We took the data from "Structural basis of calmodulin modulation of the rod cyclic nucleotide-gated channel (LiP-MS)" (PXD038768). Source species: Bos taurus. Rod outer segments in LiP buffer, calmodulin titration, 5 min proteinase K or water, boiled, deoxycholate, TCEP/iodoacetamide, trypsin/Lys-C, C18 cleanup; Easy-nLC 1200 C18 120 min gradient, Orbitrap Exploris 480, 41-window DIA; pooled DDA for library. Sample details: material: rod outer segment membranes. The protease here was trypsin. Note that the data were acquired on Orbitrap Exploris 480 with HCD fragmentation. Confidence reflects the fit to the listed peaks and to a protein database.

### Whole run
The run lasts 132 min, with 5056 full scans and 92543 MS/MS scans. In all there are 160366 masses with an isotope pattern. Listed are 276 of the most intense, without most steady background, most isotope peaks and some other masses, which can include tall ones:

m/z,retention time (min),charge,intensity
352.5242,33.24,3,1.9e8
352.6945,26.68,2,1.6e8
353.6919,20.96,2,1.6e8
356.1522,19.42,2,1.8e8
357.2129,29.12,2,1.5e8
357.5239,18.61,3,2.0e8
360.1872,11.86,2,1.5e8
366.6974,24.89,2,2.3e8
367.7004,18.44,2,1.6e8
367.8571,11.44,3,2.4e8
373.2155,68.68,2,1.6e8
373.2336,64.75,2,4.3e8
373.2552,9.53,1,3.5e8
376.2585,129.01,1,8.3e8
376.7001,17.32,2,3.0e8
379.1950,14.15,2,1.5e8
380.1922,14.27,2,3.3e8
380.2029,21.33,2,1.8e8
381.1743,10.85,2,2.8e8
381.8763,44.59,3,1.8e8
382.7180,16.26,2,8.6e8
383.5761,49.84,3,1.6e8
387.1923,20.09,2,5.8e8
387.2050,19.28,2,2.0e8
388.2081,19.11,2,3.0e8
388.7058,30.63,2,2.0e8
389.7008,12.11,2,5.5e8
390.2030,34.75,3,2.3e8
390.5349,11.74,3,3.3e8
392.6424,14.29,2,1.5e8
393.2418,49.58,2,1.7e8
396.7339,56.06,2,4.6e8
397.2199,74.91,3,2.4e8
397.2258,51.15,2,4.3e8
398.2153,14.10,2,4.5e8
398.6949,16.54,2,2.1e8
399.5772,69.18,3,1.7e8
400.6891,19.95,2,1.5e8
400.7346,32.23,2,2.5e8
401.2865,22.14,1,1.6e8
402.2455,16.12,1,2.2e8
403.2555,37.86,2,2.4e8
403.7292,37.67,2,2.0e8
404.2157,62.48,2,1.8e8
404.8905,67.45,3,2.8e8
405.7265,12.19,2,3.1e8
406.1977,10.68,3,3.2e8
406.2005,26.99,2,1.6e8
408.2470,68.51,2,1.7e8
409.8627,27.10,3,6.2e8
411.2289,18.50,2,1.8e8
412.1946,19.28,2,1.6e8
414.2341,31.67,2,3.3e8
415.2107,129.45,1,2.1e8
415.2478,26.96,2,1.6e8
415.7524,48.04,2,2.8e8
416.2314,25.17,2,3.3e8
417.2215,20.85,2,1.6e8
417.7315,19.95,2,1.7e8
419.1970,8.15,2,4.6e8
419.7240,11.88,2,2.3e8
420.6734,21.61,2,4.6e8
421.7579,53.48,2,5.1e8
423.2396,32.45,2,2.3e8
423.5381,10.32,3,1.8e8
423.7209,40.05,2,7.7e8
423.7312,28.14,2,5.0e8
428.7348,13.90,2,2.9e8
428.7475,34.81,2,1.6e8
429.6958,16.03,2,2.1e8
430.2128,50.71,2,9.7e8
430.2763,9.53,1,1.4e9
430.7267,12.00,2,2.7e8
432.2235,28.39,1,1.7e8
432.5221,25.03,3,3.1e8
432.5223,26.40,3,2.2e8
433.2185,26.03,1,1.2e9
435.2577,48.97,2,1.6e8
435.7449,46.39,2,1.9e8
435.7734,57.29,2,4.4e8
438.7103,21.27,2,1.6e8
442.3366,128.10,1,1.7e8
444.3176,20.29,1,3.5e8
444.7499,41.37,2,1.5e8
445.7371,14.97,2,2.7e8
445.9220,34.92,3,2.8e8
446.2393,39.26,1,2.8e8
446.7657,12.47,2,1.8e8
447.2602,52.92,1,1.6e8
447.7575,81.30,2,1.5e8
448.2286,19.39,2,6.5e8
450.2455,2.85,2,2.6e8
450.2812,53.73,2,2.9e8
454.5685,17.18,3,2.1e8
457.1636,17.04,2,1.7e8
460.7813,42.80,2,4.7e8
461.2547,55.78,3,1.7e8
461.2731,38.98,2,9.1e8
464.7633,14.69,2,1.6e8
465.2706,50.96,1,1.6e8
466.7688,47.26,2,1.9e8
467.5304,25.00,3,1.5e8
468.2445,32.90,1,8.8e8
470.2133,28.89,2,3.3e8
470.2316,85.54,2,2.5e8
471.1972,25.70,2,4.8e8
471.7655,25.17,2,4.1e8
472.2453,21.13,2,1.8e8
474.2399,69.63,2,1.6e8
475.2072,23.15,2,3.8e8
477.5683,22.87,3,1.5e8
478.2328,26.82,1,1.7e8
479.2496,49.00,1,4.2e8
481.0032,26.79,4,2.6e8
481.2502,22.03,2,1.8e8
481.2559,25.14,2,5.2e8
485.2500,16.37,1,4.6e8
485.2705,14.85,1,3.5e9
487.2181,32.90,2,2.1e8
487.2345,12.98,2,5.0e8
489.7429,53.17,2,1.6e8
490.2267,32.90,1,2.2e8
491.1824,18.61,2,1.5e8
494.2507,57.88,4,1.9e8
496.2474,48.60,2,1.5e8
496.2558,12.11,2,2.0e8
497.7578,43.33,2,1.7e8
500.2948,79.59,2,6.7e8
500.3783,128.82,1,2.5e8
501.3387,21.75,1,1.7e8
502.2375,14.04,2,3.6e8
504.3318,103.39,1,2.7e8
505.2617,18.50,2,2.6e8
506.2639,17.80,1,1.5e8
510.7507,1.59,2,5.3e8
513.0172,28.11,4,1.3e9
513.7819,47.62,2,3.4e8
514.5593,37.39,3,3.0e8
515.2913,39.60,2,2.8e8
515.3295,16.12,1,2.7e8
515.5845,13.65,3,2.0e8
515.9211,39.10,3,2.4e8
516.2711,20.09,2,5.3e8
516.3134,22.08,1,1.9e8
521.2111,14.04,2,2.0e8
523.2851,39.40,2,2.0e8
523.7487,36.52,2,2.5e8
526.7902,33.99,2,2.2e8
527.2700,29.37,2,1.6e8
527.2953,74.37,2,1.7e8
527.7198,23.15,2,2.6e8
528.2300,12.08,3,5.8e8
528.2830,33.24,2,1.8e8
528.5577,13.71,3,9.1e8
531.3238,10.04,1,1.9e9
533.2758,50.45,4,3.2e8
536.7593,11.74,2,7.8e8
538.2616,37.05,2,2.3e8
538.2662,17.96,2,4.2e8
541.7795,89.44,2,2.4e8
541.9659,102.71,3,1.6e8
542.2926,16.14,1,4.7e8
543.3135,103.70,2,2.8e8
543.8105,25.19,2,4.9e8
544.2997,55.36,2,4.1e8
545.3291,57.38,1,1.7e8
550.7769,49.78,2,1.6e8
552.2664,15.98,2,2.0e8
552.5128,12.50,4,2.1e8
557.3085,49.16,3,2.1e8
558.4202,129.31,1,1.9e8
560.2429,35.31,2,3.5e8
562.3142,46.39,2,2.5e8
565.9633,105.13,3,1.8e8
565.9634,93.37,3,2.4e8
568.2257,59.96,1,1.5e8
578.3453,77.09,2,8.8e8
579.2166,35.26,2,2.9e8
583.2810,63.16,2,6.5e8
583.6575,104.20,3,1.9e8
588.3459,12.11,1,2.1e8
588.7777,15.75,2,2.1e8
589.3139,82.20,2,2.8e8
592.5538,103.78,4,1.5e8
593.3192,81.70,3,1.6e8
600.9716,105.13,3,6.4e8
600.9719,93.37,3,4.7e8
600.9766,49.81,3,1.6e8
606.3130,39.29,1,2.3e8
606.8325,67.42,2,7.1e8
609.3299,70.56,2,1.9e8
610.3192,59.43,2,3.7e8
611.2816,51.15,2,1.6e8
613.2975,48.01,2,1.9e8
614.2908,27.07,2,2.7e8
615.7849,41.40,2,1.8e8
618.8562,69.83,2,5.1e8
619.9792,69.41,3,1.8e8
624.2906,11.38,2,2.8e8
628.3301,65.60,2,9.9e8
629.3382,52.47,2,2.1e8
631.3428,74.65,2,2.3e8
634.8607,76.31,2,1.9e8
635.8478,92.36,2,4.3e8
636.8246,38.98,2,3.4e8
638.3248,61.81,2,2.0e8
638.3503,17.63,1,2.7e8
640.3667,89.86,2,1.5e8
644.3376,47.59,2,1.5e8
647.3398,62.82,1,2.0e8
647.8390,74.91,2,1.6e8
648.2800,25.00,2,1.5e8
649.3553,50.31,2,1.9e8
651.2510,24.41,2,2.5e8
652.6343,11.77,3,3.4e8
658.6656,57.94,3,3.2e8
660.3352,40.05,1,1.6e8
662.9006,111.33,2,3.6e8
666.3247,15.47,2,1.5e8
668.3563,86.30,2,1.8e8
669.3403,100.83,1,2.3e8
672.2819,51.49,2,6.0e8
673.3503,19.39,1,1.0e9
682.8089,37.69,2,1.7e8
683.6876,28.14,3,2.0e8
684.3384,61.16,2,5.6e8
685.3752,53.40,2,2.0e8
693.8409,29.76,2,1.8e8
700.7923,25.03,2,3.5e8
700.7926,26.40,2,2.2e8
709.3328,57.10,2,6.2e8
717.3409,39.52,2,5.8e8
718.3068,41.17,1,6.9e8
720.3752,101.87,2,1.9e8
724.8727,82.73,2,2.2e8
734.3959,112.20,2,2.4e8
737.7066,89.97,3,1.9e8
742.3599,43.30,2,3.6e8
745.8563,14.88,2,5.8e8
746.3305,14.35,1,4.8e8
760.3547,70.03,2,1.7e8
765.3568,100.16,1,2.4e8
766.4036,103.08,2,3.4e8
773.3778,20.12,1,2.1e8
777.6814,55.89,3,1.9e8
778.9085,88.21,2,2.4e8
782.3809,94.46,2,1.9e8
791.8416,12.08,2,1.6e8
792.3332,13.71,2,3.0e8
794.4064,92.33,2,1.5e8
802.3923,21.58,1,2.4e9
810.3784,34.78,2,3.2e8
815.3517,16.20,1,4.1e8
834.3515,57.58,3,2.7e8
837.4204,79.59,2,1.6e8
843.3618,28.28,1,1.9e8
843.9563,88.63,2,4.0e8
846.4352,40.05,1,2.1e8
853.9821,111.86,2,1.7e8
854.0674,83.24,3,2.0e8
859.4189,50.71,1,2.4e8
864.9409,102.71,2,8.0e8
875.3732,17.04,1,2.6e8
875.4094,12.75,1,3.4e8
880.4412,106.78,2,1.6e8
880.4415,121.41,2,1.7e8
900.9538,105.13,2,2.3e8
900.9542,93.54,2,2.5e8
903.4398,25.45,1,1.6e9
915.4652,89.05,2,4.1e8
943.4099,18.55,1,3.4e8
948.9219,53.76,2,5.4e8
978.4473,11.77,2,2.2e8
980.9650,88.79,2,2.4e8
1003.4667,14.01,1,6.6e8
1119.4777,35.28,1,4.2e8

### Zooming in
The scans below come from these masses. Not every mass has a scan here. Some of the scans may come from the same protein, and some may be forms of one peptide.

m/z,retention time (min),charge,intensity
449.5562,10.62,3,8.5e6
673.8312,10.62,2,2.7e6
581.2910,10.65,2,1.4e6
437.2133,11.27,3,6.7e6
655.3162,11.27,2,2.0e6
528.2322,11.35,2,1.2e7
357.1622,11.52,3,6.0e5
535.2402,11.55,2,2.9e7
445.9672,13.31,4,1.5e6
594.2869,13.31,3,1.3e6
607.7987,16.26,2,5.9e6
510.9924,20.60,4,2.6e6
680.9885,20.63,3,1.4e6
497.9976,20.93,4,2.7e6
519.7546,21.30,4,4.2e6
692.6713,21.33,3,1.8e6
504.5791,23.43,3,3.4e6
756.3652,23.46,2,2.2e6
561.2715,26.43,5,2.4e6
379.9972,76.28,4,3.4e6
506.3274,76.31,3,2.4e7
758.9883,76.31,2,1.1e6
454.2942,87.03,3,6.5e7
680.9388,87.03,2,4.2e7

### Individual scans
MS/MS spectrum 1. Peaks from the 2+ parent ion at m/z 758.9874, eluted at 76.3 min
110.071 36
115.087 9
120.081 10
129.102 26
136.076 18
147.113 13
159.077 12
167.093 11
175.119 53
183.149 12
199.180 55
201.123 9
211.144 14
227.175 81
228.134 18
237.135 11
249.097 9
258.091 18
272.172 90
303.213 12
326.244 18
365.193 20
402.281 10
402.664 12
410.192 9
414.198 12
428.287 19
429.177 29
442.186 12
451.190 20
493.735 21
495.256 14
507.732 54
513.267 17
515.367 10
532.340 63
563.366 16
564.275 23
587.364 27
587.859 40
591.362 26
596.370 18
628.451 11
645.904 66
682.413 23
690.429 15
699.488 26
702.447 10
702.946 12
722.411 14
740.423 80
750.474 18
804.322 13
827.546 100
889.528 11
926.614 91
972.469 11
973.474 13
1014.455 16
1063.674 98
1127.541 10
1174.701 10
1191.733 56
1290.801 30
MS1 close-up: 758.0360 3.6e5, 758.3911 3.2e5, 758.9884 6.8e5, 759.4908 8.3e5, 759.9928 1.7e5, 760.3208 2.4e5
Assigned peaks:
175.119 y1
303.213 y2
402.281 y3
515.367 y4
628.451 y5
699.488 y6
827.546 y7
926.614 y8
1063.674 y9
532.340 y9²⁺
1191.733 y10
596.370 y10²⁺
1290.801 y11
645.904 y11²⁺
702.447 y12²⁺
227.175 b2
326.244 b3
591.362 b5
690.429 b6
889.528 b8
1174.701 y10-NH3
587.859 y10-NH3²⁺
199.180 a2
563.366 a5
750.474 p-NH3²⁺
228.134 int VQ
237.135 int HV
365.193 int VQH
110.071 H immonium
702.946 y12²⁺ isotope
Plausible peptides:
* LIVQHVQALLVKR, very high, 99%
Protein: Retinal-specific phospholipid-transporting ATPase ABCA4 (ABCA4, F1MWM0)

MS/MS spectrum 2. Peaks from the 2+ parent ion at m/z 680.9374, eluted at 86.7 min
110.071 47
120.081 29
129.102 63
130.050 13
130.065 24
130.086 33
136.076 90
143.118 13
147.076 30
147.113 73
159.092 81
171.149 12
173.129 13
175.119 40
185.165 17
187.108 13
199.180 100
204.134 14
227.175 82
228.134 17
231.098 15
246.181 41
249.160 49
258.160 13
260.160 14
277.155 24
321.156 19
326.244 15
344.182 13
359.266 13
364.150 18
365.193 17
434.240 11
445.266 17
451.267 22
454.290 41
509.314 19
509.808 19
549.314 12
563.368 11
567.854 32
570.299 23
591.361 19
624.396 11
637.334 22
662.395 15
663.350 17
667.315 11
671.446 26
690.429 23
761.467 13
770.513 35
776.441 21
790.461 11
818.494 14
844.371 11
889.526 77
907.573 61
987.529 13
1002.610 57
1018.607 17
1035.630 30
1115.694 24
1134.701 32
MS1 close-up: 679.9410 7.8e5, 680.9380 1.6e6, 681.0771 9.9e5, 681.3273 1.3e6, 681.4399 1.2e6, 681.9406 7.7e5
Against scan 1, the neutral mass is about 156.10 Da lighter. Recurring here: that scan's b2, b3, b5, b6 and b8. Moved by the same mass: scan 1's y2 to 147.113 (y1 here), y3 to 246.181 (y2 here), y4 to 359.266 (y3 here), y7 to 671.446 (y6 here), y8 to 770.513 (y7 here).
Assigned peaks:
147.113 y1
246.181 y2
359.266 y3
671.446 y6
770.513 y7
907.573 y8
454.290 y8²⁺
1035.630 y9
1134.701 y10
567.854 y10²⁺
624.396 y11²⁺
227.175 b2
326.244 b3
591.361 b5
690.429 b6
818.494 b7
889.526 b8
445.266 b8²⁺
1002.610 b9
1115.694 b10
129.102 y1-H2O
130.086 y1-NH3
1018.607 y9-NH3
509.808 y9-NH3²⁺
199.180 a2
563.368 a5
228.134 int VQ
365.193 int VQH
110.071 H immonium
Plausible peptides:
* LIVQHVQALLVK, very high, 99%
Protein: Retinal-specific phospholipid-transporting ATPase ABCA4 (ABCA4, F1MWM0)

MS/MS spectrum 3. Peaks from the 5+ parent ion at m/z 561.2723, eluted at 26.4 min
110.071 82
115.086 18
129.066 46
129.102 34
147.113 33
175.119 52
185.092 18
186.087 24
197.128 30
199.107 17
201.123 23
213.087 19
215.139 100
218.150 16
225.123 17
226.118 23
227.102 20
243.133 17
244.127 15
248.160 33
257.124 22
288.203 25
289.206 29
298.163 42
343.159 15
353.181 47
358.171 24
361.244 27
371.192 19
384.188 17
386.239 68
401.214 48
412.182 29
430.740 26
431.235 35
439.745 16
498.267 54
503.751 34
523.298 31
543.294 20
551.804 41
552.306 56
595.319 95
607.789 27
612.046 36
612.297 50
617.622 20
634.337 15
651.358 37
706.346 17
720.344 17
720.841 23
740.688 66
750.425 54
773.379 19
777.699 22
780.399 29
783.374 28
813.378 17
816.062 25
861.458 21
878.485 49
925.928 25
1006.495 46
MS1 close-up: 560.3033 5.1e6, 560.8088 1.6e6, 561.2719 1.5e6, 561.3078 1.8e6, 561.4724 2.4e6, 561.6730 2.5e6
Assigned peaks:
175.119 y1
401.214 y3
498.267 y4
595.319 y5
298.163 y5²⁺
780.399 y7
1006.495 y9
503.751 y9²⁺
740.688 y21³⁺
783.374 y22³⁺
129.066 b2
257.124 b3
358.171 b4
384.188 y3-NH3
706.346 y6-NH3
412.182 int PEGQ
110.071 H immonium
Plausible peptides:
* AGQTPQGSSSHPREPAAHPEGQPPPER, high, 90%
Protein: Retinal-specific phospholipid-transporting ATPase ABCA4 (ABCA4, F1MWM0)

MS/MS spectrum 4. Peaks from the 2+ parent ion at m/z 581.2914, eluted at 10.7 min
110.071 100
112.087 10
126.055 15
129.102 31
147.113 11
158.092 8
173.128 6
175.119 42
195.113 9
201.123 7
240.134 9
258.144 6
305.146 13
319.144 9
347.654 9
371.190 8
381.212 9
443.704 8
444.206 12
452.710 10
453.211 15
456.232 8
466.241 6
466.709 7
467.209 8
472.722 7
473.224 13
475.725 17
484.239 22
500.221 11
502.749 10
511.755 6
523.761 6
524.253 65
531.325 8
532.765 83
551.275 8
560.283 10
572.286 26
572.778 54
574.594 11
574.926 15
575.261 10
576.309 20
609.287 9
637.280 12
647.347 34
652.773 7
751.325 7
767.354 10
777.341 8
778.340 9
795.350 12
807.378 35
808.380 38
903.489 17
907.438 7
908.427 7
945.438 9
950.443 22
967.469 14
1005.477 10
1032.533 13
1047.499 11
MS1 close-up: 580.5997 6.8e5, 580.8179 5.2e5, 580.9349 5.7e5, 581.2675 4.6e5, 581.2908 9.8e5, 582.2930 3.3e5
Assigned peaks:
175.119 y1
456.232 y4
371.190 y6²⁺
967.469 y8
484.239 y8²⁺
532.765 y9²⁺
195.113 b2
158.092 y1-NH3
950.443 y8-NH3
475.725 y8-NH3²⁺
1047.499 y9-NH3
523.761 y9-H2O²⁺
524.253 y9-NH3²⁺
560.283 b5-NH3
572.286 p-H2O²⁺
572.778 p-NH3²⁺
110.071 H immonium
112.087 R-NH3 immonium
Plausible peptides:
* PPPEREGHSR, very high, 99%
Protein: Retinal-specific phospholipid-transporting ATPase ABCA4 (ABCA4, F1MWM0)

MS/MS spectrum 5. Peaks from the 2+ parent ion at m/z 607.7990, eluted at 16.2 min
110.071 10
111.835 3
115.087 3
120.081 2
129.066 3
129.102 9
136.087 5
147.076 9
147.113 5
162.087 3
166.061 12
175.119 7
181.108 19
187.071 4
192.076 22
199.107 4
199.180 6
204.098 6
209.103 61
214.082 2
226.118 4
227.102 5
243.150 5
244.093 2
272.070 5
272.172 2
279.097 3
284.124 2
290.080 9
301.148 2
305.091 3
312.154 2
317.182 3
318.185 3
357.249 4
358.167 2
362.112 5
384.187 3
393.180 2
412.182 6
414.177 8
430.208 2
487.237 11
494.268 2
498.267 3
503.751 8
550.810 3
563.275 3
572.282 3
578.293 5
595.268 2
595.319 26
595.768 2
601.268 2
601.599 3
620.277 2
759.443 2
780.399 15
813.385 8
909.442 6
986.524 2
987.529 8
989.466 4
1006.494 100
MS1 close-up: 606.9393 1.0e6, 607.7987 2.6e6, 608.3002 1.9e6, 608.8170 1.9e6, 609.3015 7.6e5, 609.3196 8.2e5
Compared with scan 3, the neutral mass is about 1587.74 Da lighter. Recurring here: that scan's y1, y4, y5, y7, y9 and y9²⁺.
Assigned peaks:
175.119 y1
498.267 y4
595.319 y5
780.399 y7
909.442 y8
1006.494 y9
503.751 y9²⁺
572.282 y10²⁺
209.103 b2
620.277 b6
384.187 y3-NH3
578.293 y5-NH3
989.466 y9-NH3
563.275 y10-H2O²⁺
181.108 a2
187.071 int EG
199.107 int PE-CO
226.118 int QP
227.102 int PE
284.124 int PEG
412.182 int PEGQ
110.071 H immonium
Plausible peptides:
* AHPEGQPPPER, very high, 99%
Protein: Retinal-specific phospholipid-transporting ATPase ABCA4 (ABCA4, F1MWM0)

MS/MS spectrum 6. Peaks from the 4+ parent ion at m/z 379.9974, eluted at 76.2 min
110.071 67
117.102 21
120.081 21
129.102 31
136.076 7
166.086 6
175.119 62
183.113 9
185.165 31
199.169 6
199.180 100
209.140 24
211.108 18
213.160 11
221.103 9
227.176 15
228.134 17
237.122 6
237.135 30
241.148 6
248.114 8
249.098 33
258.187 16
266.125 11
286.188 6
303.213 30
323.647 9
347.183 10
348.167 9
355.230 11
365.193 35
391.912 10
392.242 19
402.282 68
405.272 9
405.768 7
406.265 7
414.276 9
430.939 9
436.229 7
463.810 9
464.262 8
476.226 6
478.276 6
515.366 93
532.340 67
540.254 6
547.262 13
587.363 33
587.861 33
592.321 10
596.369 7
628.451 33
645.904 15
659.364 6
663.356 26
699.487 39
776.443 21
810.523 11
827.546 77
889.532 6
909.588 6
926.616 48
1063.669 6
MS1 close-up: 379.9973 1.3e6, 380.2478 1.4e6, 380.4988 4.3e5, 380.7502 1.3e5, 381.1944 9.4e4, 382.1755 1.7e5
The same neutral mass as scan 1, in a different charge state and at about the same time. Recurring here: scan 1's y5, y6, y7, y8, y9, y9²⁺, y10²⁺ and y11²⁺.
Assigned peaks:
175.119 y1
303.213 y2
402.282 y3
515.366 y4
258.187 y4²⁺
628.451 y5
699.487 y6
827.546 y7
414.276 y7²⁺
926.616 y8
463.810 y8²⁺
1063.669 y9
532.340 y9²⁺
355.230 y9³⁺
596.369 y10²⁺
645.904 y11²⁺
430.939 y11³⁺
227.176 b2
889.532 b8
286.188 y2-NH3
810.523 y7-NH3
405.768 y7-NH3²⁺
909.588 y8-NH3
587.861 y10-NH3²⁺
199.180 a2
185.165 int IV-CO
209.140 int HV-CO
213.160 int IV
228.134 int VQ
237.135 int HV
266.125 int QH
365.193 int VQH
436.229 int HVQA
464.262 int VQHV
478.276 int IVQH
110.071 H immonium
Plausible peptides:
* LIVQHVQALLVKR, very high, 99%
Protein: Retinal-specific phospholipid-transporting ATPase ABCA4 (ABCA4, F1MWM0)

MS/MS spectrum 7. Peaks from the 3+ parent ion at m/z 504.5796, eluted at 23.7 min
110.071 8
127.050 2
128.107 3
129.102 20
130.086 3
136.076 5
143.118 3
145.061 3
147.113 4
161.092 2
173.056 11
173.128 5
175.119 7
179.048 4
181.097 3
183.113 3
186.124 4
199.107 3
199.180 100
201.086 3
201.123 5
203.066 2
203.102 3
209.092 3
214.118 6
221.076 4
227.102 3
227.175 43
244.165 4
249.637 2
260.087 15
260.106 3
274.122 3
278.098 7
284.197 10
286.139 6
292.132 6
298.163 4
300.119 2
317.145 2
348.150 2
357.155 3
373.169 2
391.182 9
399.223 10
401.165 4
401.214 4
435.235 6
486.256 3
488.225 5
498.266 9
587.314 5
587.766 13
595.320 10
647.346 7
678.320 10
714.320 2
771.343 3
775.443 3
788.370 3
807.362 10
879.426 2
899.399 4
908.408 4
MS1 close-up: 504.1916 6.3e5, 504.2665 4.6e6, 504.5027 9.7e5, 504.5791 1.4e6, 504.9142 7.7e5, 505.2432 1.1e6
Compared with scan 5, the neutral mass is about 297.13 Da heavier. The peaks in common include scan 5's y1, y4 and y5.
Assigned peaks:
175.119 y1
401.214 y3
498.266 y4
249.637 y4²⁺
595.320 y5
298.163 y5²⁺
227.102 b2
209.092 b2-H2O
488.225 b5-H2O
714.320 b7-H2O
771.343 b8-H2O
899.399 b9-H2O
199.107 a2
110.071 H immonium
Plausible peptides:
* EPAAHPEGQPPPER, high, 90%
Protein: Retinal-specific phospholipid-transporting ATPase ABCA4 (ABCA4, F1MWM0)

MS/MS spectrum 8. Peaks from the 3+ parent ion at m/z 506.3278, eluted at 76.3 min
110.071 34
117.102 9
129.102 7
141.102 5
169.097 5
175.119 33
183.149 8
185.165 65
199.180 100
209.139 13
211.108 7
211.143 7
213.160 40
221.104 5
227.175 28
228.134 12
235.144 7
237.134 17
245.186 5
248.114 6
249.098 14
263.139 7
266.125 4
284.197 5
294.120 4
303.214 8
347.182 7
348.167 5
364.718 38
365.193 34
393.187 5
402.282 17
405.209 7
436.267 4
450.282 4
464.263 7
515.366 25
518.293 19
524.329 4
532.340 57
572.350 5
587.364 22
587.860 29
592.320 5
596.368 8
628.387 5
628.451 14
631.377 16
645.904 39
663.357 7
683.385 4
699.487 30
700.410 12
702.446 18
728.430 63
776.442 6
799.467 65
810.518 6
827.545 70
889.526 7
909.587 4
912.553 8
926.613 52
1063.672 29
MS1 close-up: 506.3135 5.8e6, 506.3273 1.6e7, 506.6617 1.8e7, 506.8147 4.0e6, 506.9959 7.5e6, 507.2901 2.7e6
Same neutral mass as scan 6, in a different charge state and at about the same time. Recurring here: that scan's y5, y6, y7, y8, y9, y9²⁺, y10²⁺ and y11²⁺.
Assigned peaks:
175.119 y1
303.214 y2
402.282 y3
515.366 y4
628.451 y5
699.487 y6
827.545 y7
926.613 y8
1063.672 y9
532.340 y9²⁺
596.368 y10²⁺
645.904 y11²⁺
702.446 y12²⁺
227.175 b2
889.526 b8
810.518 y7-NH3
909.587 y8-NH3
587.860 y10-NH3²⁺
199.180 a2
209.139 int HV-CO
228.134 int VQ
237.134 int HV
266.125 int QH
365.193 int VQH
464.263 int VQHV
110.071 H immonium
Plausible peptides:
* LIVQHVQALLVKR, very high, 99%
Protein: Retinal-specific phospholipid-transporting ATPase ABCA4 (ABCA4, F1MWM0)
Likely interfering peptide: VIAPLLTER [z=2] - b2 213.160, b3 284.197, y3 405.209, y4 518.293, y5 631.377, y6 728.430, y7 799.467, y8 912.553

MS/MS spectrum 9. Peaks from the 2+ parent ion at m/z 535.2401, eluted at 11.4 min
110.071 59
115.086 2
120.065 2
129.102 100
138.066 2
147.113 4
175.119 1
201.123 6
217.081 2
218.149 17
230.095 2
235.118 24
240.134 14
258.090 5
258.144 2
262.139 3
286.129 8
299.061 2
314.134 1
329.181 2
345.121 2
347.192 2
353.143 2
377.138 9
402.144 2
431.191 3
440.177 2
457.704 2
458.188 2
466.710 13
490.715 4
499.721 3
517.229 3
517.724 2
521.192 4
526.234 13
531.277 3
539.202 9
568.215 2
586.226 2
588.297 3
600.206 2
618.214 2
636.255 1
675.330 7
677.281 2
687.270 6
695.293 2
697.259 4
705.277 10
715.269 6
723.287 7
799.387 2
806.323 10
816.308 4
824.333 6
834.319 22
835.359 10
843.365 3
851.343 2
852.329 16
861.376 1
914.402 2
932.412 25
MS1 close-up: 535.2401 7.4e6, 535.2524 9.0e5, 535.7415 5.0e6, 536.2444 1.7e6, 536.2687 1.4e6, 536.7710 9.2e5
Assigned peaks:
218.149 y2
347.192 y3
531.277 y5
588.297 y6
675.330 y7
835.359 y8
932.412 y9
466.710 y9²⁺
235.118 b2
539.202 b5
636.255 b6
723.287 b7
852.329 b8
490.715 b9²⁺
201.123 y2-NH3
329.181 y3-H2O
914.402 y9-H2O
457.704 y9-H2O²⁺
377.138 b3-H2O
521.192 b5-H2O
705.277 b7-H2O
353.143 b7-H2O²⁺
834.319 b8-H2O
695.293 a7
824.333 a8
526.234 p-H2O²⁺
217.081 int SE
230.095 int PC[+57.0215]-CO
240.134 int EK-H2O
258.090 int PC[+57.0215]
258.144 int EK
314.134 int PSE
345.121 int PC[+57.0215]S
402.144 int PC[+57.0215]SG
586.226 int PC[+57.0215]SGPS
110.071 H immonium
Plausible peptides:
* HPC[+57.0215]SGPSEKA, very high, 99%
Protein: Retinal-specific phospholipid-transporting ATPase ABCA4 (ABCA4, F1MWM0)

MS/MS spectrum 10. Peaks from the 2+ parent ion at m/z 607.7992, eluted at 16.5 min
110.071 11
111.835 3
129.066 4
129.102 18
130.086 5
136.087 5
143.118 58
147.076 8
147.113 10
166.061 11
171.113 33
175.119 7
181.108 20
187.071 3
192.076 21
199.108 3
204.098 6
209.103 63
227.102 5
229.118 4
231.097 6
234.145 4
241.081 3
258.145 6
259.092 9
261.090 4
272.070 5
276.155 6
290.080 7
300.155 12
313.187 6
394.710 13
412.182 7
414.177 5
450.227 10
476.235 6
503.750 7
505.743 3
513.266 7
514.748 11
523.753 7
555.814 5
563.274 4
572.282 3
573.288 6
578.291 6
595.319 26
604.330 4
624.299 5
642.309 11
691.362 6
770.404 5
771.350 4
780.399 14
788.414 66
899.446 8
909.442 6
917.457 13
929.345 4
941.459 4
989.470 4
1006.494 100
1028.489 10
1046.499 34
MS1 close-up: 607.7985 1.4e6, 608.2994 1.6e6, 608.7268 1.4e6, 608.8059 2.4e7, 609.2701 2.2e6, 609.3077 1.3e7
Same precursor as scan 5 and at about the same time. The peaks in common include scan 5's b2, y1, y5, y7, y8, y9, y9²⁺ and y10²⁺.
Assigned peaks:
175.119 y1
595.319 y5
780.399 y7
909.442 y8
1006.494 y9
503.750 y9²⁺
572.282 y10²⁺
209.103 b2
578.291 y5-NH3
989.470 y9-NH3
563.274 y10-H2O²⁺
181.108 a2
412.182 int PEGQ
110.071 H immonium
Plausible peptides:
* AHPEGQPPPER, very high, 99%
Protein: Retinal-specific phospholipid-transporting ATPase ABCA4 (ABCA4, F1MWM0)

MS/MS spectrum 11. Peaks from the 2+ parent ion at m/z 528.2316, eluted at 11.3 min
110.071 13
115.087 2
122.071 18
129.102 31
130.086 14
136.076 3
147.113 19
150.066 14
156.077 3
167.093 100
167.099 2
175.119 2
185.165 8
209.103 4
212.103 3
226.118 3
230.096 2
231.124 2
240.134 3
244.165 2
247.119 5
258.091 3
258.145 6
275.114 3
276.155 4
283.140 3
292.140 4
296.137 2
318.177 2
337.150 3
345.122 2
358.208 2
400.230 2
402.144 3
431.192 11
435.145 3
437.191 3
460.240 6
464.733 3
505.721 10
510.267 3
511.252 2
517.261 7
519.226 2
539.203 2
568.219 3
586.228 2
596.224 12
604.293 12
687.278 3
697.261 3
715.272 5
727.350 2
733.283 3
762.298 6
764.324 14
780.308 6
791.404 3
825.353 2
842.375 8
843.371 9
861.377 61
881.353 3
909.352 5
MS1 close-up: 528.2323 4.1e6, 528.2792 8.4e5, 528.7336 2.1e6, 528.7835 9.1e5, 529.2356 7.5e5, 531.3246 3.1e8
Assigned peaks:
147.113 y1
276.155 y2
460.240 y4
517.261 y5
604.293 y6
764.324 y7
861.377 y8
431.192 y8²⁺
292.140 b2
539.203 b4
596.224 b5
780.308 b7
909.352 b8
129.102 y1-H2O
130.086 y1-NH3
258.145 y2-H2O
843.371 y8-H2O
762.298 b7-H2O
167.093 a1
881.353 a8
519.226 p-H2O²⁺
230.096 int PC[+57.0215]-CO
258.091 int PC[+57.0215]
345.122 int PC[+57.0215]S
402.144 int PC[+57.0215]SG
586.228 int PC[+57.0215]SGPS
110.071 H immonium
Plausible peptides:
* H[+57.0215]PC[+57.0215]SGPSEK, low, 50%
* [+57.0215]-HPC[+57.0215]SGPSEK, very low, 35%
The peaks do not settle the modification site.
Protein: Retinal-specific phospholipid-transporting ATPase ABCA4 (ABCA4, F1MWM0)

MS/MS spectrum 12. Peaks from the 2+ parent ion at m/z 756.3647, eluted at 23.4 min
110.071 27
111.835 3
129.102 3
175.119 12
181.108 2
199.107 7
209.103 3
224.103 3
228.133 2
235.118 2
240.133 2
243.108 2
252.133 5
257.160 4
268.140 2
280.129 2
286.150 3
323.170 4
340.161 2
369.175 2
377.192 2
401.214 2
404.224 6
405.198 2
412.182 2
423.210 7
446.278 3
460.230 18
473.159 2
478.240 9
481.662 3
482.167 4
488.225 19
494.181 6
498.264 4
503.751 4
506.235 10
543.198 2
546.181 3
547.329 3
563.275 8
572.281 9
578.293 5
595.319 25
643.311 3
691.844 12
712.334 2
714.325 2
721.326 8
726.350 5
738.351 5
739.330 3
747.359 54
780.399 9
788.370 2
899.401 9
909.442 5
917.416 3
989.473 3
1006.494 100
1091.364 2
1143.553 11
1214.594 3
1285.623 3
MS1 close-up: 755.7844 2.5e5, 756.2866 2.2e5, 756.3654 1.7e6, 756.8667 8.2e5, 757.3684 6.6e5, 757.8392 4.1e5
The same neutral mass as scan 7, in a different charge state and at about the same time. Shared peaks include that scan's y1, y3, y4 and y5.
Assigned peaks:
175.119 y1
401.214 y3
498.264 y4
595.319 y5
780.399 y7
909.442 y8
1006.494 y9
503.751 y9²⁺
1143.553 y10
572.281 y10²⁺
1214.594 y11
1285.623 y12
643.311 y12²⁺
691.844 y13²⁺
369.175 b4
506.235 b5
917.416 b9
286.150 y2-H2O
578.293 y5-NH3
989.473 y9-NH3
563.275 y10-H2O²⁺
280.129 b3-H2O
488.225 b5-H2O
714.325 b7-H2O
899.401 b9-H2O
199.107 a2
478.240 a5
747.359 p-H2O²⁺
181.108 int AH-CO
209.103 int AH
235.118 int HP
240.133 int PAA
323.170 int QPP
377.192 int PAAH
412.182 int PEGQ
110.071 H immonium
Plausible peptides:
* EPAAHPEGQPPPER, very high, 99%
Protein: Retinal-specific phospholipid-transporting ATPase ABCA4 (ABCA4, F1MWM0)

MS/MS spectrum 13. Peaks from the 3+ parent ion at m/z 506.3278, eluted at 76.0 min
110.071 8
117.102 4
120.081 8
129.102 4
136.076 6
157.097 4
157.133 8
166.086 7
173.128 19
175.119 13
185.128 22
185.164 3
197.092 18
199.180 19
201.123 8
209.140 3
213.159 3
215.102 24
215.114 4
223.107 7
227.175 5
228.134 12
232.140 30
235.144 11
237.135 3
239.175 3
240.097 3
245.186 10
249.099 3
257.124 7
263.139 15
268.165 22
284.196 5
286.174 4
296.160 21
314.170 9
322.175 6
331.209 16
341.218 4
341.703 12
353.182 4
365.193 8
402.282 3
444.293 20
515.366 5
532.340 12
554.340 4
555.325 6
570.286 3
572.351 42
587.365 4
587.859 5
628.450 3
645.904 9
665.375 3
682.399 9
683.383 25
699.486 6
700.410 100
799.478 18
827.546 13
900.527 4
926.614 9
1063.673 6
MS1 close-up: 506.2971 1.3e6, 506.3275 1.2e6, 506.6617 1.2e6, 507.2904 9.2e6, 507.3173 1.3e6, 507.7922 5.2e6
The same precursor as scan 8 and at about the same time. Shared peaks include scan 8's y4, y5, y6, y7, y8, y9, y9²⁺ and y11²⁺.
Assigned peaks:
175.119 y1
402.282 y3
515.366 y4
628.450 y5
699.486 y6
827.546 y7
926.614 y8
1063.673 y9
532.340 y9²⁺
645.904 y11²⁺
227.175 b2
587.859 y10-NH3²⁺
199.180 a2
110.071 H immonium
Plausible peptides:
* LIVQHVQALLVKR, very high, 99%
Protein: Retinal-specific phospholipid-transporting ATPase ABCA4 (ABCA4, F1MWM0)

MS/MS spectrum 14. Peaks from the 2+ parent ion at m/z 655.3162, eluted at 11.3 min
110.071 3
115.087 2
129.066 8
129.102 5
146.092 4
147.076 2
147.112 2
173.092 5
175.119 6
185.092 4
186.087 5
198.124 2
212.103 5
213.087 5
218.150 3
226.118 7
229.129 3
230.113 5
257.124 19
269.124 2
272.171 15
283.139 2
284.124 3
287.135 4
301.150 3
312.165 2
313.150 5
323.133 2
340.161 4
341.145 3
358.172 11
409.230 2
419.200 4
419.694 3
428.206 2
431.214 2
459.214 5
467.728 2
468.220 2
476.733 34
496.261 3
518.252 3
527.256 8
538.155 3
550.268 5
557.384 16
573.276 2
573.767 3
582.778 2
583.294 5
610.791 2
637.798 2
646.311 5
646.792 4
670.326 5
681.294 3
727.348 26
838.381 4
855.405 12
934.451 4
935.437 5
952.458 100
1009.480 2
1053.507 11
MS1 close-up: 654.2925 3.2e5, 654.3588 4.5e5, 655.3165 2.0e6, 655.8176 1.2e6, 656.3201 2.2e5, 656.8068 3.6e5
Against scan 3, the neutral mass is about 1492.71 Da lighter. Shared peaks include scan 3's b2, b3, b4 and y1.
Assigned peaks:
175.119 y1
272.171 y2
409.230 y3
496.261 y4
670.326 y6
855.405 y8
428.206 y8²⁺
952.458 y9
476.733 y9²⁺
1053.507 y10
527.256 y10²⁺
129.066 b2
257.124 b3
358.172 b4
838.381 y8-NH3
419.200 y8-H2O²⁺
419.694 y8-NH3²⁺
934.451 y9-H2O
935.437 y9-NH3
467.728 y9-H2O²⁺
468.220 y9-NH3²⁺
518.252 y10-H2O²⁺
582.778 y11-NH3²⁺
610.791 y12-H2O²⁺
340.161 b4-H2O
341.145 b4-NH3
229.129 a3
646.311 p-H2O²⁺
186.087 int GQ
198.124 int PQ-CO
212.103 int QT-H2O
226.118 int PQ
230.113 int QT
269.124 int GQT-H2O
283.139 int PQG
287.135 int GQT
110.071 H immonium
Plausible peptides:
* AGQTPQGSSSHPR, very high, 99%
Protein: Retinal-specific phospholipid-transporting ATPase ABCA4 (ABCA4, F1MWM0)

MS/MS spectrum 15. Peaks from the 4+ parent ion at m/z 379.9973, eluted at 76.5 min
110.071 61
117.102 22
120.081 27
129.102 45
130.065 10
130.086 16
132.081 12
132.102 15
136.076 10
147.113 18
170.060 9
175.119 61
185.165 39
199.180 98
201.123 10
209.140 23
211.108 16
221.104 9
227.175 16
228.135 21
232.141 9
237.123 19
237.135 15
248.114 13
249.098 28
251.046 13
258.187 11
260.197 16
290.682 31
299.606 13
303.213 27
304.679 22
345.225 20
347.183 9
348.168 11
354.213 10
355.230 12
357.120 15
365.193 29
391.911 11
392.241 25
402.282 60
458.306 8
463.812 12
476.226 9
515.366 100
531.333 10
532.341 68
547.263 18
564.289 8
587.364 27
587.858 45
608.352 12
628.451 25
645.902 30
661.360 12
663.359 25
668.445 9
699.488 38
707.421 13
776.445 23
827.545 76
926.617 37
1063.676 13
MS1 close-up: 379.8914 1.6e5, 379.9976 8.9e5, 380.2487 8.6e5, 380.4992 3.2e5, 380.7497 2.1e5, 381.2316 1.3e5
Same neutral mass as scan 1, at another charge and at about the same time. The peaks in common include that scan's y4, y5, y6, y7, y8, y9, y9²⁺ and y11²⁺.
Assigned peaks:
175.119 y1
303.213 y2
402.282 y3
515.366 y4
258.187 y4²⁺
628.451 y5
699.488 y6
827.545 y7
926.617 y8
463.812 y8²⁺
1063.676 y9
532.341 y9²⁺
355.230 y9³⁺
645.902 y11²⁺
227.175 b2
587.858 y10-NH3²⁺
199.180 a2
209.140 int HV-CO
228.135 int VQ
237.135 int HV
365.193 int VQH
110.071 H immonium
Plausible peptides:
* LIVQHVQALLVKR, very high, 99%
Protein: Retinal-specific phospholipid-transporting ATPase ABCA4 (ABCA4, F1MWM0)

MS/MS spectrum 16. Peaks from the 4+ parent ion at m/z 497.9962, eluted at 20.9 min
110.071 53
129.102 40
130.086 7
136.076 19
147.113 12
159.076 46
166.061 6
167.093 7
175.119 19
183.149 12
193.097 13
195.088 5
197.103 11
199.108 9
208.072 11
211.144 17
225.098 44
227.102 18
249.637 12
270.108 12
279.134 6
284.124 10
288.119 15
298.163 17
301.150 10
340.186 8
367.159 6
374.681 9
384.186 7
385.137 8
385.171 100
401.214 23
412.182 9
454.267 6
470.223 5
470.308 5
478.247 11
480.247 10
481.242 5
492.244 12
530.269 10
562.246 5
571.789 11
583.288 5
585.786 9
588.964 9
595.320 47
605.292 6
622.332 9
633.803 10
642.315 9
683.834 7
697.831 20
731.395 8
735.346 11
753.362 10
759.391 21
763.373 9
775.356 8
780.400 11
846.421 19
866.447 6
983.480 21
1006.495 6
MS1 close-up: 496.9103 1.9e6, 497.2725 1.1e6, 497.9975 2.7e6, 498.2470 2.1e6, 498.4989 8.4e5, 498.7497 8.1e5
Relative to scan 7, this peptide measures about 477.24 Da heavier. The peaks in common include that scan's y1, y3, y4²⁺, y5 and y5²⁺.
Assigned peaks:
175.119 y1
401.214 y3
249.637 y4²⁺
595.320 y5
298.163 y5²⁺
780.400 y7
1006.495 y9
588.964 y16³⁺
225.098 b2
846.421 b8
983.480 b9
492.244 b9²⁺
605.292 b11²⁺
633.803 b12²⁺
697.831 b13²⁺
384.186 y3-NH3
481.242 y4-NH3
763.373 y7-NH3
197.103 a2
199.108 int EP-CO
227.102 int EP
284.124 int PEG
412.182 int PEGQ
622.332 int PREPAA
110.071 H immonium
Plausible peptides:
* SHPREPAAHPEGQPPPER, very high, 99%
Protein: Retinal-specific phospholipid-transporting ATPase ABCA4 (ABCA4, F1MWM0)

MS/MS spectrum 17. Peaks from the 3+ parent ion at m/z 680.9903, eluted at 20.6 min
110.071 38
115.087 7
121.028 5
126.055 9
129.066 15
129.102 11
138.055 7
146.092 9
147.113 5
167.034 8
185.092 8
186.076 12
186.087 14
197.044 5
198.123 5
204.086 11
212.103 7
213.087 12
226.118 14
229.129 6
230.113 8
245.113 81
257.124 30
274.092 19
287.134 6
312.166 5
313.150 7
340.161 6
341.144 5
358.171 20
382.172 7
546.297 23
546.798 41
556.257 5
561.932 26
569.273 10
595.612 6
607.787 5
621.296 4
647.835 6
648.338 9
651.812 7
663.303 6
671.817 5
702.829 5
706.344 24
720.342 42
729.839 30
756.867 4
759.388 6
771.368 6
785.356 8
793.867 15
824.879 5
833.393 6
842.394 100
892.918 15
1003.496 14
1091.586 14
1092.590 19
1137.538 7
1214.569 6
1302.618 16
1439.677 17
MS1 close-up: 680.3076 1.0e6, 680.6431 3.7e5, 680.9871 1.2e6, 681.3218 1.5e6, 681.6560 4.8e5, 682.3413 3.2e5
Against scan 14, this peptide measures about 731.33 Da heavier. Recurring here: that scan's b2, b3 and b4. Shifted by that mass, divided by the ion's charge: that scan's y2 to 1003.496 (y9 here), y8²⁺ to 793.867 (y15²⁺ here), y9²⁺ to 842.394 (y16²⁺ here), y10²⁺ to 892.918 (y17²⁺ here).
Assigned peaks:
245.113 y2
382.172 y3
621.296 y6
1003.496 y9
729.839 y14²⁺
793.867 y15²⁺
842.394 y16²⁺
892.918 y17²⁺
595.612 y17³⁺
129.066 b2
257.124 b3
358.171 b4
785.356 y15-NH3²⁺
833.393 y16-H2O²⁺
340.161 b4-H2O
341.144 b4-NH3
229.129 a3
186.087 int GQ
198.123 int PQ-CO
212.103 int QT-H2O
226.118 int PQ
230.113 int QT
287.134 int GQT
110.071 H immonium
Plausible peptides:
* AGQTPQGSSSHPREPAAHPE, high, 90%
Protein: Retinal-specific phospholipid-transporting ATPase ABCA4 (ABCA4, F1MWM0)

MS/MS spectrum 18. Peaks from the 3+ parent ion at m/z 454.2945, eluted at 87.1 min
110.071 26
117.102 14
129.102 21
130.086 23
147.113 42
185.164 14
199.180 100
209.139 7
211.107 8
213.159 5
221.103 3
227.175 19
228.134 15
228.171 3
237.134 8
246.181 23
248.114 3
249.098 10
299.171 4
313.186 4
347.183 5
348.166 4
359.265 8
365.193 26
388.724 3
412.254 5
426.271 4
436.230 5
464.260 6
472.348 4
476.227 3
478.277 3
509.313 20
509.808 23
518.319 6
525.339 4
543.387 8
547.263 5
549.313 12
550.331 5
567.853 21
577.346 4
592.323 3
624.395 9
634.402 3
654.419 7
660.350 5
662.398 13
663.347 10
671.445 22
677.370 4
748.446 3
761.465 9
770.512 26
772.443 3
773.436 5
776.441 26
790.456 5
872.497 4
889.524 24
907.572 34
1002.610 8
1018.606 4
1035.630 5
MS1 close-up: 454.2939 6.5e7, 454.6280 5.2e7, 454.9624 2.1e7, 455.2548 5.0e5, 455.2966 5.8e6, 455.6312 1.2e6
Same neutral mass as scan 2, at another charge and at about the same time. Recurring here: scan 2's y2, y3, y6, y7, y8, y9, y10²⁺ and y11²⁺.
Assigned peaks:
147.113 y1
246.181 y2
359.265 y3
472.348 y4
543.387 y5
671.445 y6
770.512 y7
907.572 y8
1035.630 y9
518.319 y9²⁺
567.853 y10²⁺
624.395 y11²⁺
227.175 b2
889.524 b8
1002.610 b9
129.102 y1-H2O
130.086 y1-NH3
228.171 y2-H2O
654.419 y6-NH3
1018.606 y9-NH3
509.808 y9-NH3²⁺
872.497 b8-NH3
199.180 a2
185.164 int IV-CO
209.139 int HV-CO
213.159 int IV
228.134 int VQ
237.134 int HV
299.171 int VQA
313.186 int QAL
365.193 int VQH
412.254 int VQAL
426.271 int QALL
436.230 int HVQA
464.260 int VQHV
478.277 int IVQH
110.071 H immonium
Plausible peptides:
* LIVQHVQALLVK, very high, 99%
Protein: Retinal-specific phospholipid-transporting ATPase ABCA4 (ABCA4, F1MWM0)

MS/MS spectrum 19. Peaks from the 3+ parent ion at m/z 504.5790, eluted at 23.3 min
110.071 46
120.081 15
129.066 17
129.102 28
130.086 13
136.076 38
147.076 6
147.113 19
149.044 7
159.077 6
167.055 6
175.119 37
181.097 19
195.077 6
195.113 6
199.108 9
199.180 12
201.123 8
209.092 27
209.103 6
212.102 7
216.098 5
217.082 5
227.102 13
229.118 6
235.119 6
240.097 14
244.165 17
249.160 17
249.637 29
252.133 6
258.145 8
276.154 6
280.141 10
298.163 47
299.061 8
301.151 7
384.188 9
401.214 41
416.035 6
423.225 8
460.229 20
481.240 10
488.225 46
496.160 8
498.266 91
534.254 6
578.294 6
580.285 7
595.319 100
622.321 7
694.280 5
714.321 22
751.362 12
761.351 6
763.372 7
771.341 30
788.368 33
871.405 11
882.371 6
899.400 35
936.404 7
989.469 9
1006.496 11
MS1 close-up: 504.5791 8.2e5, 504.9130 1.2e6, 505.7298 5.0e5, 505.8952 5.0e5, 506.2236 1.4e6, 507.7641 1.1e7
Same neutral mass as scan 12, at another charge and at about the same time. The peaks in common include scan 12's y1, y3, y4, y5 and y9.
Assigned peaks:
175.119 y1
401.214 y3
498.266 y4
249.637 y4²⁺
595.319 y5
298.163 y5²⁺
1006.496 y9
227.102 b2
384.188 y3-NH3
481.240 y4-NH3
578.294 y5-NH3
763.372 y7-NH3
989.469 y9-NH3
209.092 b2-H2O
488.225 b5-H2O
714.321 b7-H2O
771.341 b8-H2O
899.400 b9-H2O
199.108 a2
195.113 int PP
209.103 int AH
235.119 int HP
280.141 int AAH
110.071 H immonium
Plausible peptides:
* EPAAHPEGQPPPER, high, 90%
Protein: Retinal-specific phospholipid-transporting ATPase ABCA4 (ABCA4, F1MWM0)

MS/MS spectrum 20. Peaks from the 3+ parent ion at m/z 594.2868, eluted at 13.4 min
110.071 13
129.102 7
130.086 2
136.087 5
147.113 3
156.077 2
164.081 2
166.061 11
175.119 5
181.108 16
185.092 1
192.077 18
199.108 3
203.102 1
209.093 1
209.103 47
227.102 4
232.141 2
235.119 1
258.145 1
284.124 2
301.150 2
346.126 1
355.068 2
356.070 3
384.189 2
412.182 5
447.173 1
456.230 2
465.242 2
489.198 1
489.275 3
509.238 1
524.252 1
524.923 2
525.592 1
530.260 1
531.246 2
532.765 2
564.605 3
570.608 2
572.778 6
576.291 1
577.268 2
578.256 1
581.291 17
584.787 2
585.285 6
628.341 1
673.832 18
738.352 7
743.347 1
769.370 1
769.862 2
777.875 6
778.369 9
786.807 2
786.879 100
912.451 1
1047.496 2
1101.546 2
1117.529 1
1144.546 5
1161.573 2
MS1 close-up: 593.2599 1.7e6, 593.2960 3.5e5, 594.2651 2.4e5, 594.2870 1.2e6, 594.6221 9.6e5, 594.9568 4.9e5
Compared with scan 10, this peptide measures about 566.25 Da heavier. Recurring here: scan 10's b2 and y1. Shifted by that mass, divided by the ion's charge: that scan's y5 to 1161.573 (y10 here), y9²⁺ to 786.879 (y14²⁺ here).
Assigned peaks:
175.119 y1
456.230 y4
532.765 y9²⁺
1161.573 y10
581.291 y10²⁺
673.832 y12²⁺
738.352 y13²⁺
786.879 y14²⁺
524.923 y14³⁺
570.608 y15³⁺
209.103 b2
1047.496 y9-NH3
524.252 y9-NH3²⁺
1144.546 y10-NH3
572.778 y10-NH3²⁺
777.875 y14-H2O²⁺
778.369 y14-NH3²⁺
181.108 a2
199.108 int PE-CO
209.093 int PE-H2O
227.102 int PE
235.119 int HP
284.124 int PEG
412.182 int PEGQ
509.238 int PEGQP
110.071 H immonium
Plausible peptides:
* AHPEGQPPPEREGHSR, very high, 99%
Protein: Retinal-specific phospholipid-transporting ATPase ABCA4 (ABCA4, F1MWM0)

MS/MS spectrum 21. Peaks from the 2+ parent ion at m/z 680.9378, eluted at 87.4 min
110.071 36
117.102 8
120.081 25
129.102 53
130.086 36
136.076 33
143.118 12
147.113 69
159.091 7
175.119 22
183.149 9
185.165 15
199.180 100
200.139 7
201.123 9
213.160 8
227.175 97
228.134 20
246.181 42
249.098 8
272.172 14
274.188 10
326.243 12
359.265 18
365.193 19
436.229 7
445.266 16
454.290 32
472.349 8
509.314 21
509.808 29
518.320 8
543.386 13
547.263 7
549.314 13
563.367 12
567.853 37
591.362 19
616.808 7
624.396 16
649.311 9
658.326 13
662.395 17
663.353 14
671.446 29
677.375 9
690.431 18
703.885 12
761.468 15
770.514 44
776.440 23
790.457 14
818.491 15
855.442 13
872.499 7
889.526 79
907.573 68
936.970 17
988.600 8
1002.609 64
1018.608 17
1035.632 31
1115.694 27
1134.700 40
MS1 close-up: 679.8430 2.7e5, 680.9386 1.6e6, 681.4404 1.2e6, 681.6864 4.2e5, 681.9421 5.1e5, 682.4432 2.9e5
The same neutral mass as scan 18, in a different charge state and at about the same time. The peaks in common include scan 18's y5, y6, y7, y8, y9, y9²⁺, y10²⁺ and y11²⁺.
Assigned peaks:
147.113 y1
246.181 y2
359.265 y3
472.349 y4
543.386 y5
671.446 y6
770.514 y7
907.573 y8
454.290 y8²⁺
1035.632 y9
518.320 y9²⁺
1134.700 y10
567.853 y10²⁺
624.396 y11²⁺
227.175 b2
326.243 b3
591.362 b5
690.431 b6
818.491 b7
889.526 b8
445.266 b8²⁺
1002.609 b9
1115.694 b10
129.102 y1-H2O
130.086 y1-NH3
1018.608 y9-NH3
509.808 y9-NH3²⁺
872.499 b8-NH3
199.180 a2
563.367 a5
185.165 int IV-CO
200.139 int VQ-CO
213.160 int IV
228.134 int VQ
365.193 int VQH
436.229 int HVQA
110.071 H immonium
Plausible peptides:
* LIVQHVQALLVK, very high, 99%
Protein: Retinal-specific phospholipid-transporting ATPase ABCA4 (ABCA4, F1MWM0)

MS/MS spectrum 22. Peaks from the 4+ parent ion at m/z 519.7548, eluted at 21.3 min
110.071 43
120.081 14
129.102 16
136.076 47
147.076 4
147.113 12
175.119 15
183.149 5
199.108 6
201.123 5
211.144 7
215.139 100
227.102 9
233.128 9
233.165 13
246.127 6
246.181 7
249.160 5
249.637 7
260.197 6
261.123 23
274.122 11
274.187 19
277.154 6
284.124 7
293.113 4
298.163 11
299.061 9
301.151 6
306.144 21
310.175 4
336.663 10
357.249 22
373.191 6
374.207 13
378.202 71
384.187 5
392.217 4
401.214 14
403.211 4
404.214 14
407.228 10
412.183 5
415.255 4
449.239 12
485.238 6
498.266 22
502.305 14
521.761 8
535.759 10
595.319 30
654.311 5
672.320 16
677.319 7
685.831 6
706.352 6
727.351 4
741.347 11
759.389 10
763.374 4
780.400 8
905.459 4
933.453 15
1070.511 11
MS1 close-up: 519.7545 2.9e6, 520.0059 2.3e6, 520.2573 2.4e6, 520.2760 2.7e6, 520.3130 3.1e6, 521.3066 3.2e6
Relative to scan 16, the neutral mass is about 87.03 Da heavier. The peaks in common include scan 16's y1, y3, y4²⁺, y5, y5²⁺ and y7. Moved by the same mass, divided by the ion's charge: that scan's b8 to 933.453 (b9 here), b9 to 1070.511 (b10 here), b9²⁺ to 535.759 (b10²⁺ here), b12²⁺ to 677.319 (b13²⁺ here), b13²⁺ to 741.347 (b14²⁺ here).
Assigned peaks:
175.119 y1
401.214 y3
498.266 y4
249.637 y4²⁺
595.319 y5
298.163 y5²⁺
780.400 y7
933.453 b9
1070.511 b10
535.759 b10²⁺
677.319 b13²⁺
741.347 b14²⁺
384.187 y3-NH3
706.352 y6-NH3
763.374 y7-NH3
147.076 a2
905.459 a9
284.124 int PEG
412.183 int PEGQ
110.071 H immonium
Plausible peptides:
* SSHPREPAAHPEGQPPPER, high, 90%
Protein: Retinal-specific phospholipid-transporting ATPase ABCA4 (ABCA4, F1MWM0)

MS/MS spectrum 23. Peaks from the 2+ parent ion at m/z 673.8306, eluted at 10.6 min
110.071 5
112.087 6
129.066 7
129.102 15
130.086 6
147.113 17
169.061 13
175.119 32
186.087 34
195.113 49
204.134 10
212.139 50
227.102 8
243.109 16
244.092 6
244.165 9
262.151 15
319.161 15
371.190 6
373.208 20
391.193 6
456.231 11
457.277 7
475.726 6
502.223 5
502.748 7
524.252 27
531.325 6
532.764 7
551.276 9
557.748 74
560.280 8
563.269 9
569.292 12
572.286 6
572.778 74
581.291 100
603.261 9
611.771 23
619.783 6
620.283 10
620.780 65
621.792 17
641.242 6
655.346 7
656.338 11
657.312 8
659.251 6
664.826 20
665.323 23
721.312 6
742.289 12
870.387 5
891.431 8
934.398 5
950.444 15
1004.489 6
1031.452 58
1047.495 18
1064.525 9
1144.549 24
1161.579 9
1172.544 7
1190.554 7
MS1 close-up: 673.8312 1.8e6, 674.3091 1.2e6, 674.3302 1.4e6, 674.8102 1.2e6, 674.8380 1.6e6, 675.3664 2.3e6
Against scan 4, this peptide measures about 185.08 Da heavier. The two peak together, so the shorter may have broken off the longer in the ion source. Shared peaks include that scan's y1, y4, y6²⁺ and y9²⁺.
Assigned peaks:
175.119 y1
262.151 y2
456.231 y4
371.190 y6²⁺
1064.525 y9
532.764 y9²⁺
1161.579 y10
581.291 y10²⁺
186.087 b2
891.431 b8
1172.544 b11
950.444 y8-NH3
475.726 y8-NH3²⁺
1047.495 y9-NH3
524.252 y9-NH3²⁺
1144.549 y10-NH3
572.286 y10-H2O²⁺
572.778 y10-NH3²⁺
169.061 b2-NH3
664.826 p-H2O²⁺
665.323 p-NH3²⁺
195.113 int PP
227.102 int PE
110.071 H immonium
112.087 R-NH3 immonium
Plausible peptides:
* GQPPPEREGHSR, very high, 99%
Protein: Retinal-specific phospholipid-transporting ATPase ABCA4 (ABCA4, F1MWM0)

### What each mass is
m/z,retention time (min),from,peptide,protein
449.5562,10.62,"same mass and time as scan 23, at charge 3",GQPPPEREGHSR,ABCA4
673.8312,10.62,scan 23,GQPPPEREGHSR,ABCA4
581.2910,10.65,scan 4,PPPEREGHSR,ABCA4
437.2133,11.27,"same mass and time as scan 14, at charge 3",AGQTPQGSSSHPR,ABCA4
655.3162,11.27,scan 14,AGQTPQGSSSHPR,ABCA4
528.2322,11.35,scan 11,H[+57.0215]PC[+57.0215]SGPSEK (site uncertain),ABCA4
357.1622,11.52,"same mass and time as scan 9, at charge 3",HPC[+57.0215]SGPSEKA,ABCA4
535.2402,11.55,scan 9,HPC[+57.0215]SGPSEKA,ABCA4
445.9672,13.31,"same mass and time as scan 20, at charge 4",AHPEGQPPPEREGHSR,ABCA4
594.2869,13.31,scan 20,AHPEGQPPPEREGHSR,ABCA4
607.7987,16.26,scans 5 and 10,AHPEGQPPPER,ABCA4
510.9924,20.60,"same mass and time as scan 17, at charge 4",AGQTPQGSSSHPREPAAHPE,ABCA4
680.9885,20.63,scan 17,AGQTPQGSSSHPREPAAHPE,ABCA4
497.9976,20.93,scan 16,SHPREPAAHPEGQPPPER,ABCA4
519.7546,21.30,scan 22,SSHPREPAAHPEGQPPPER,ABCA4
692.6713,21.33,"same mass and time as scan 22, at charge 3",SSHPREPAAHPEGQPPPER,ABCA4
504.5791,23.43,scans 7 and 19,EPAAHPEGQPPPER,ABCA4
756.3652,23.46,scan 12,EPAAHPEGQPPPER,ABCA4
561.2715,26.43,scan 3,AGQTPQGSSSHPREPAAHPEGQPPPER,ABCA4
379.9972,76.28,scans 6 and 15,LIVQHVQALLVKR,ABCA4
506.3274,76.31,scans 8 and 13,LIVQHVQALLVKR,ABCA4
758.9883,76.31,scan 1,LIVQHVQALLVKR,ABCA4
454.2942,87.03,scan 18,LIVQHVQALLVK,ABCA4
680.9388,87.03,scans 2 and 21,LIVQHVQALLVK,ABCA4

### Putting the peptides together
- Scans 1, 2, 3, 4, 5, 6, 7, 8, 9, 10, 11, 12, 13, 14, 15, 16, 17, 18, 19, 20, 21, 22 and 23: 14 peptides of Retinal-specific phospholipid-transporting ATPase ABCA4 (ABCA4, F1MWM0). These scans cover residues 1301-1341 and 1348-1360 of its 2281 residues.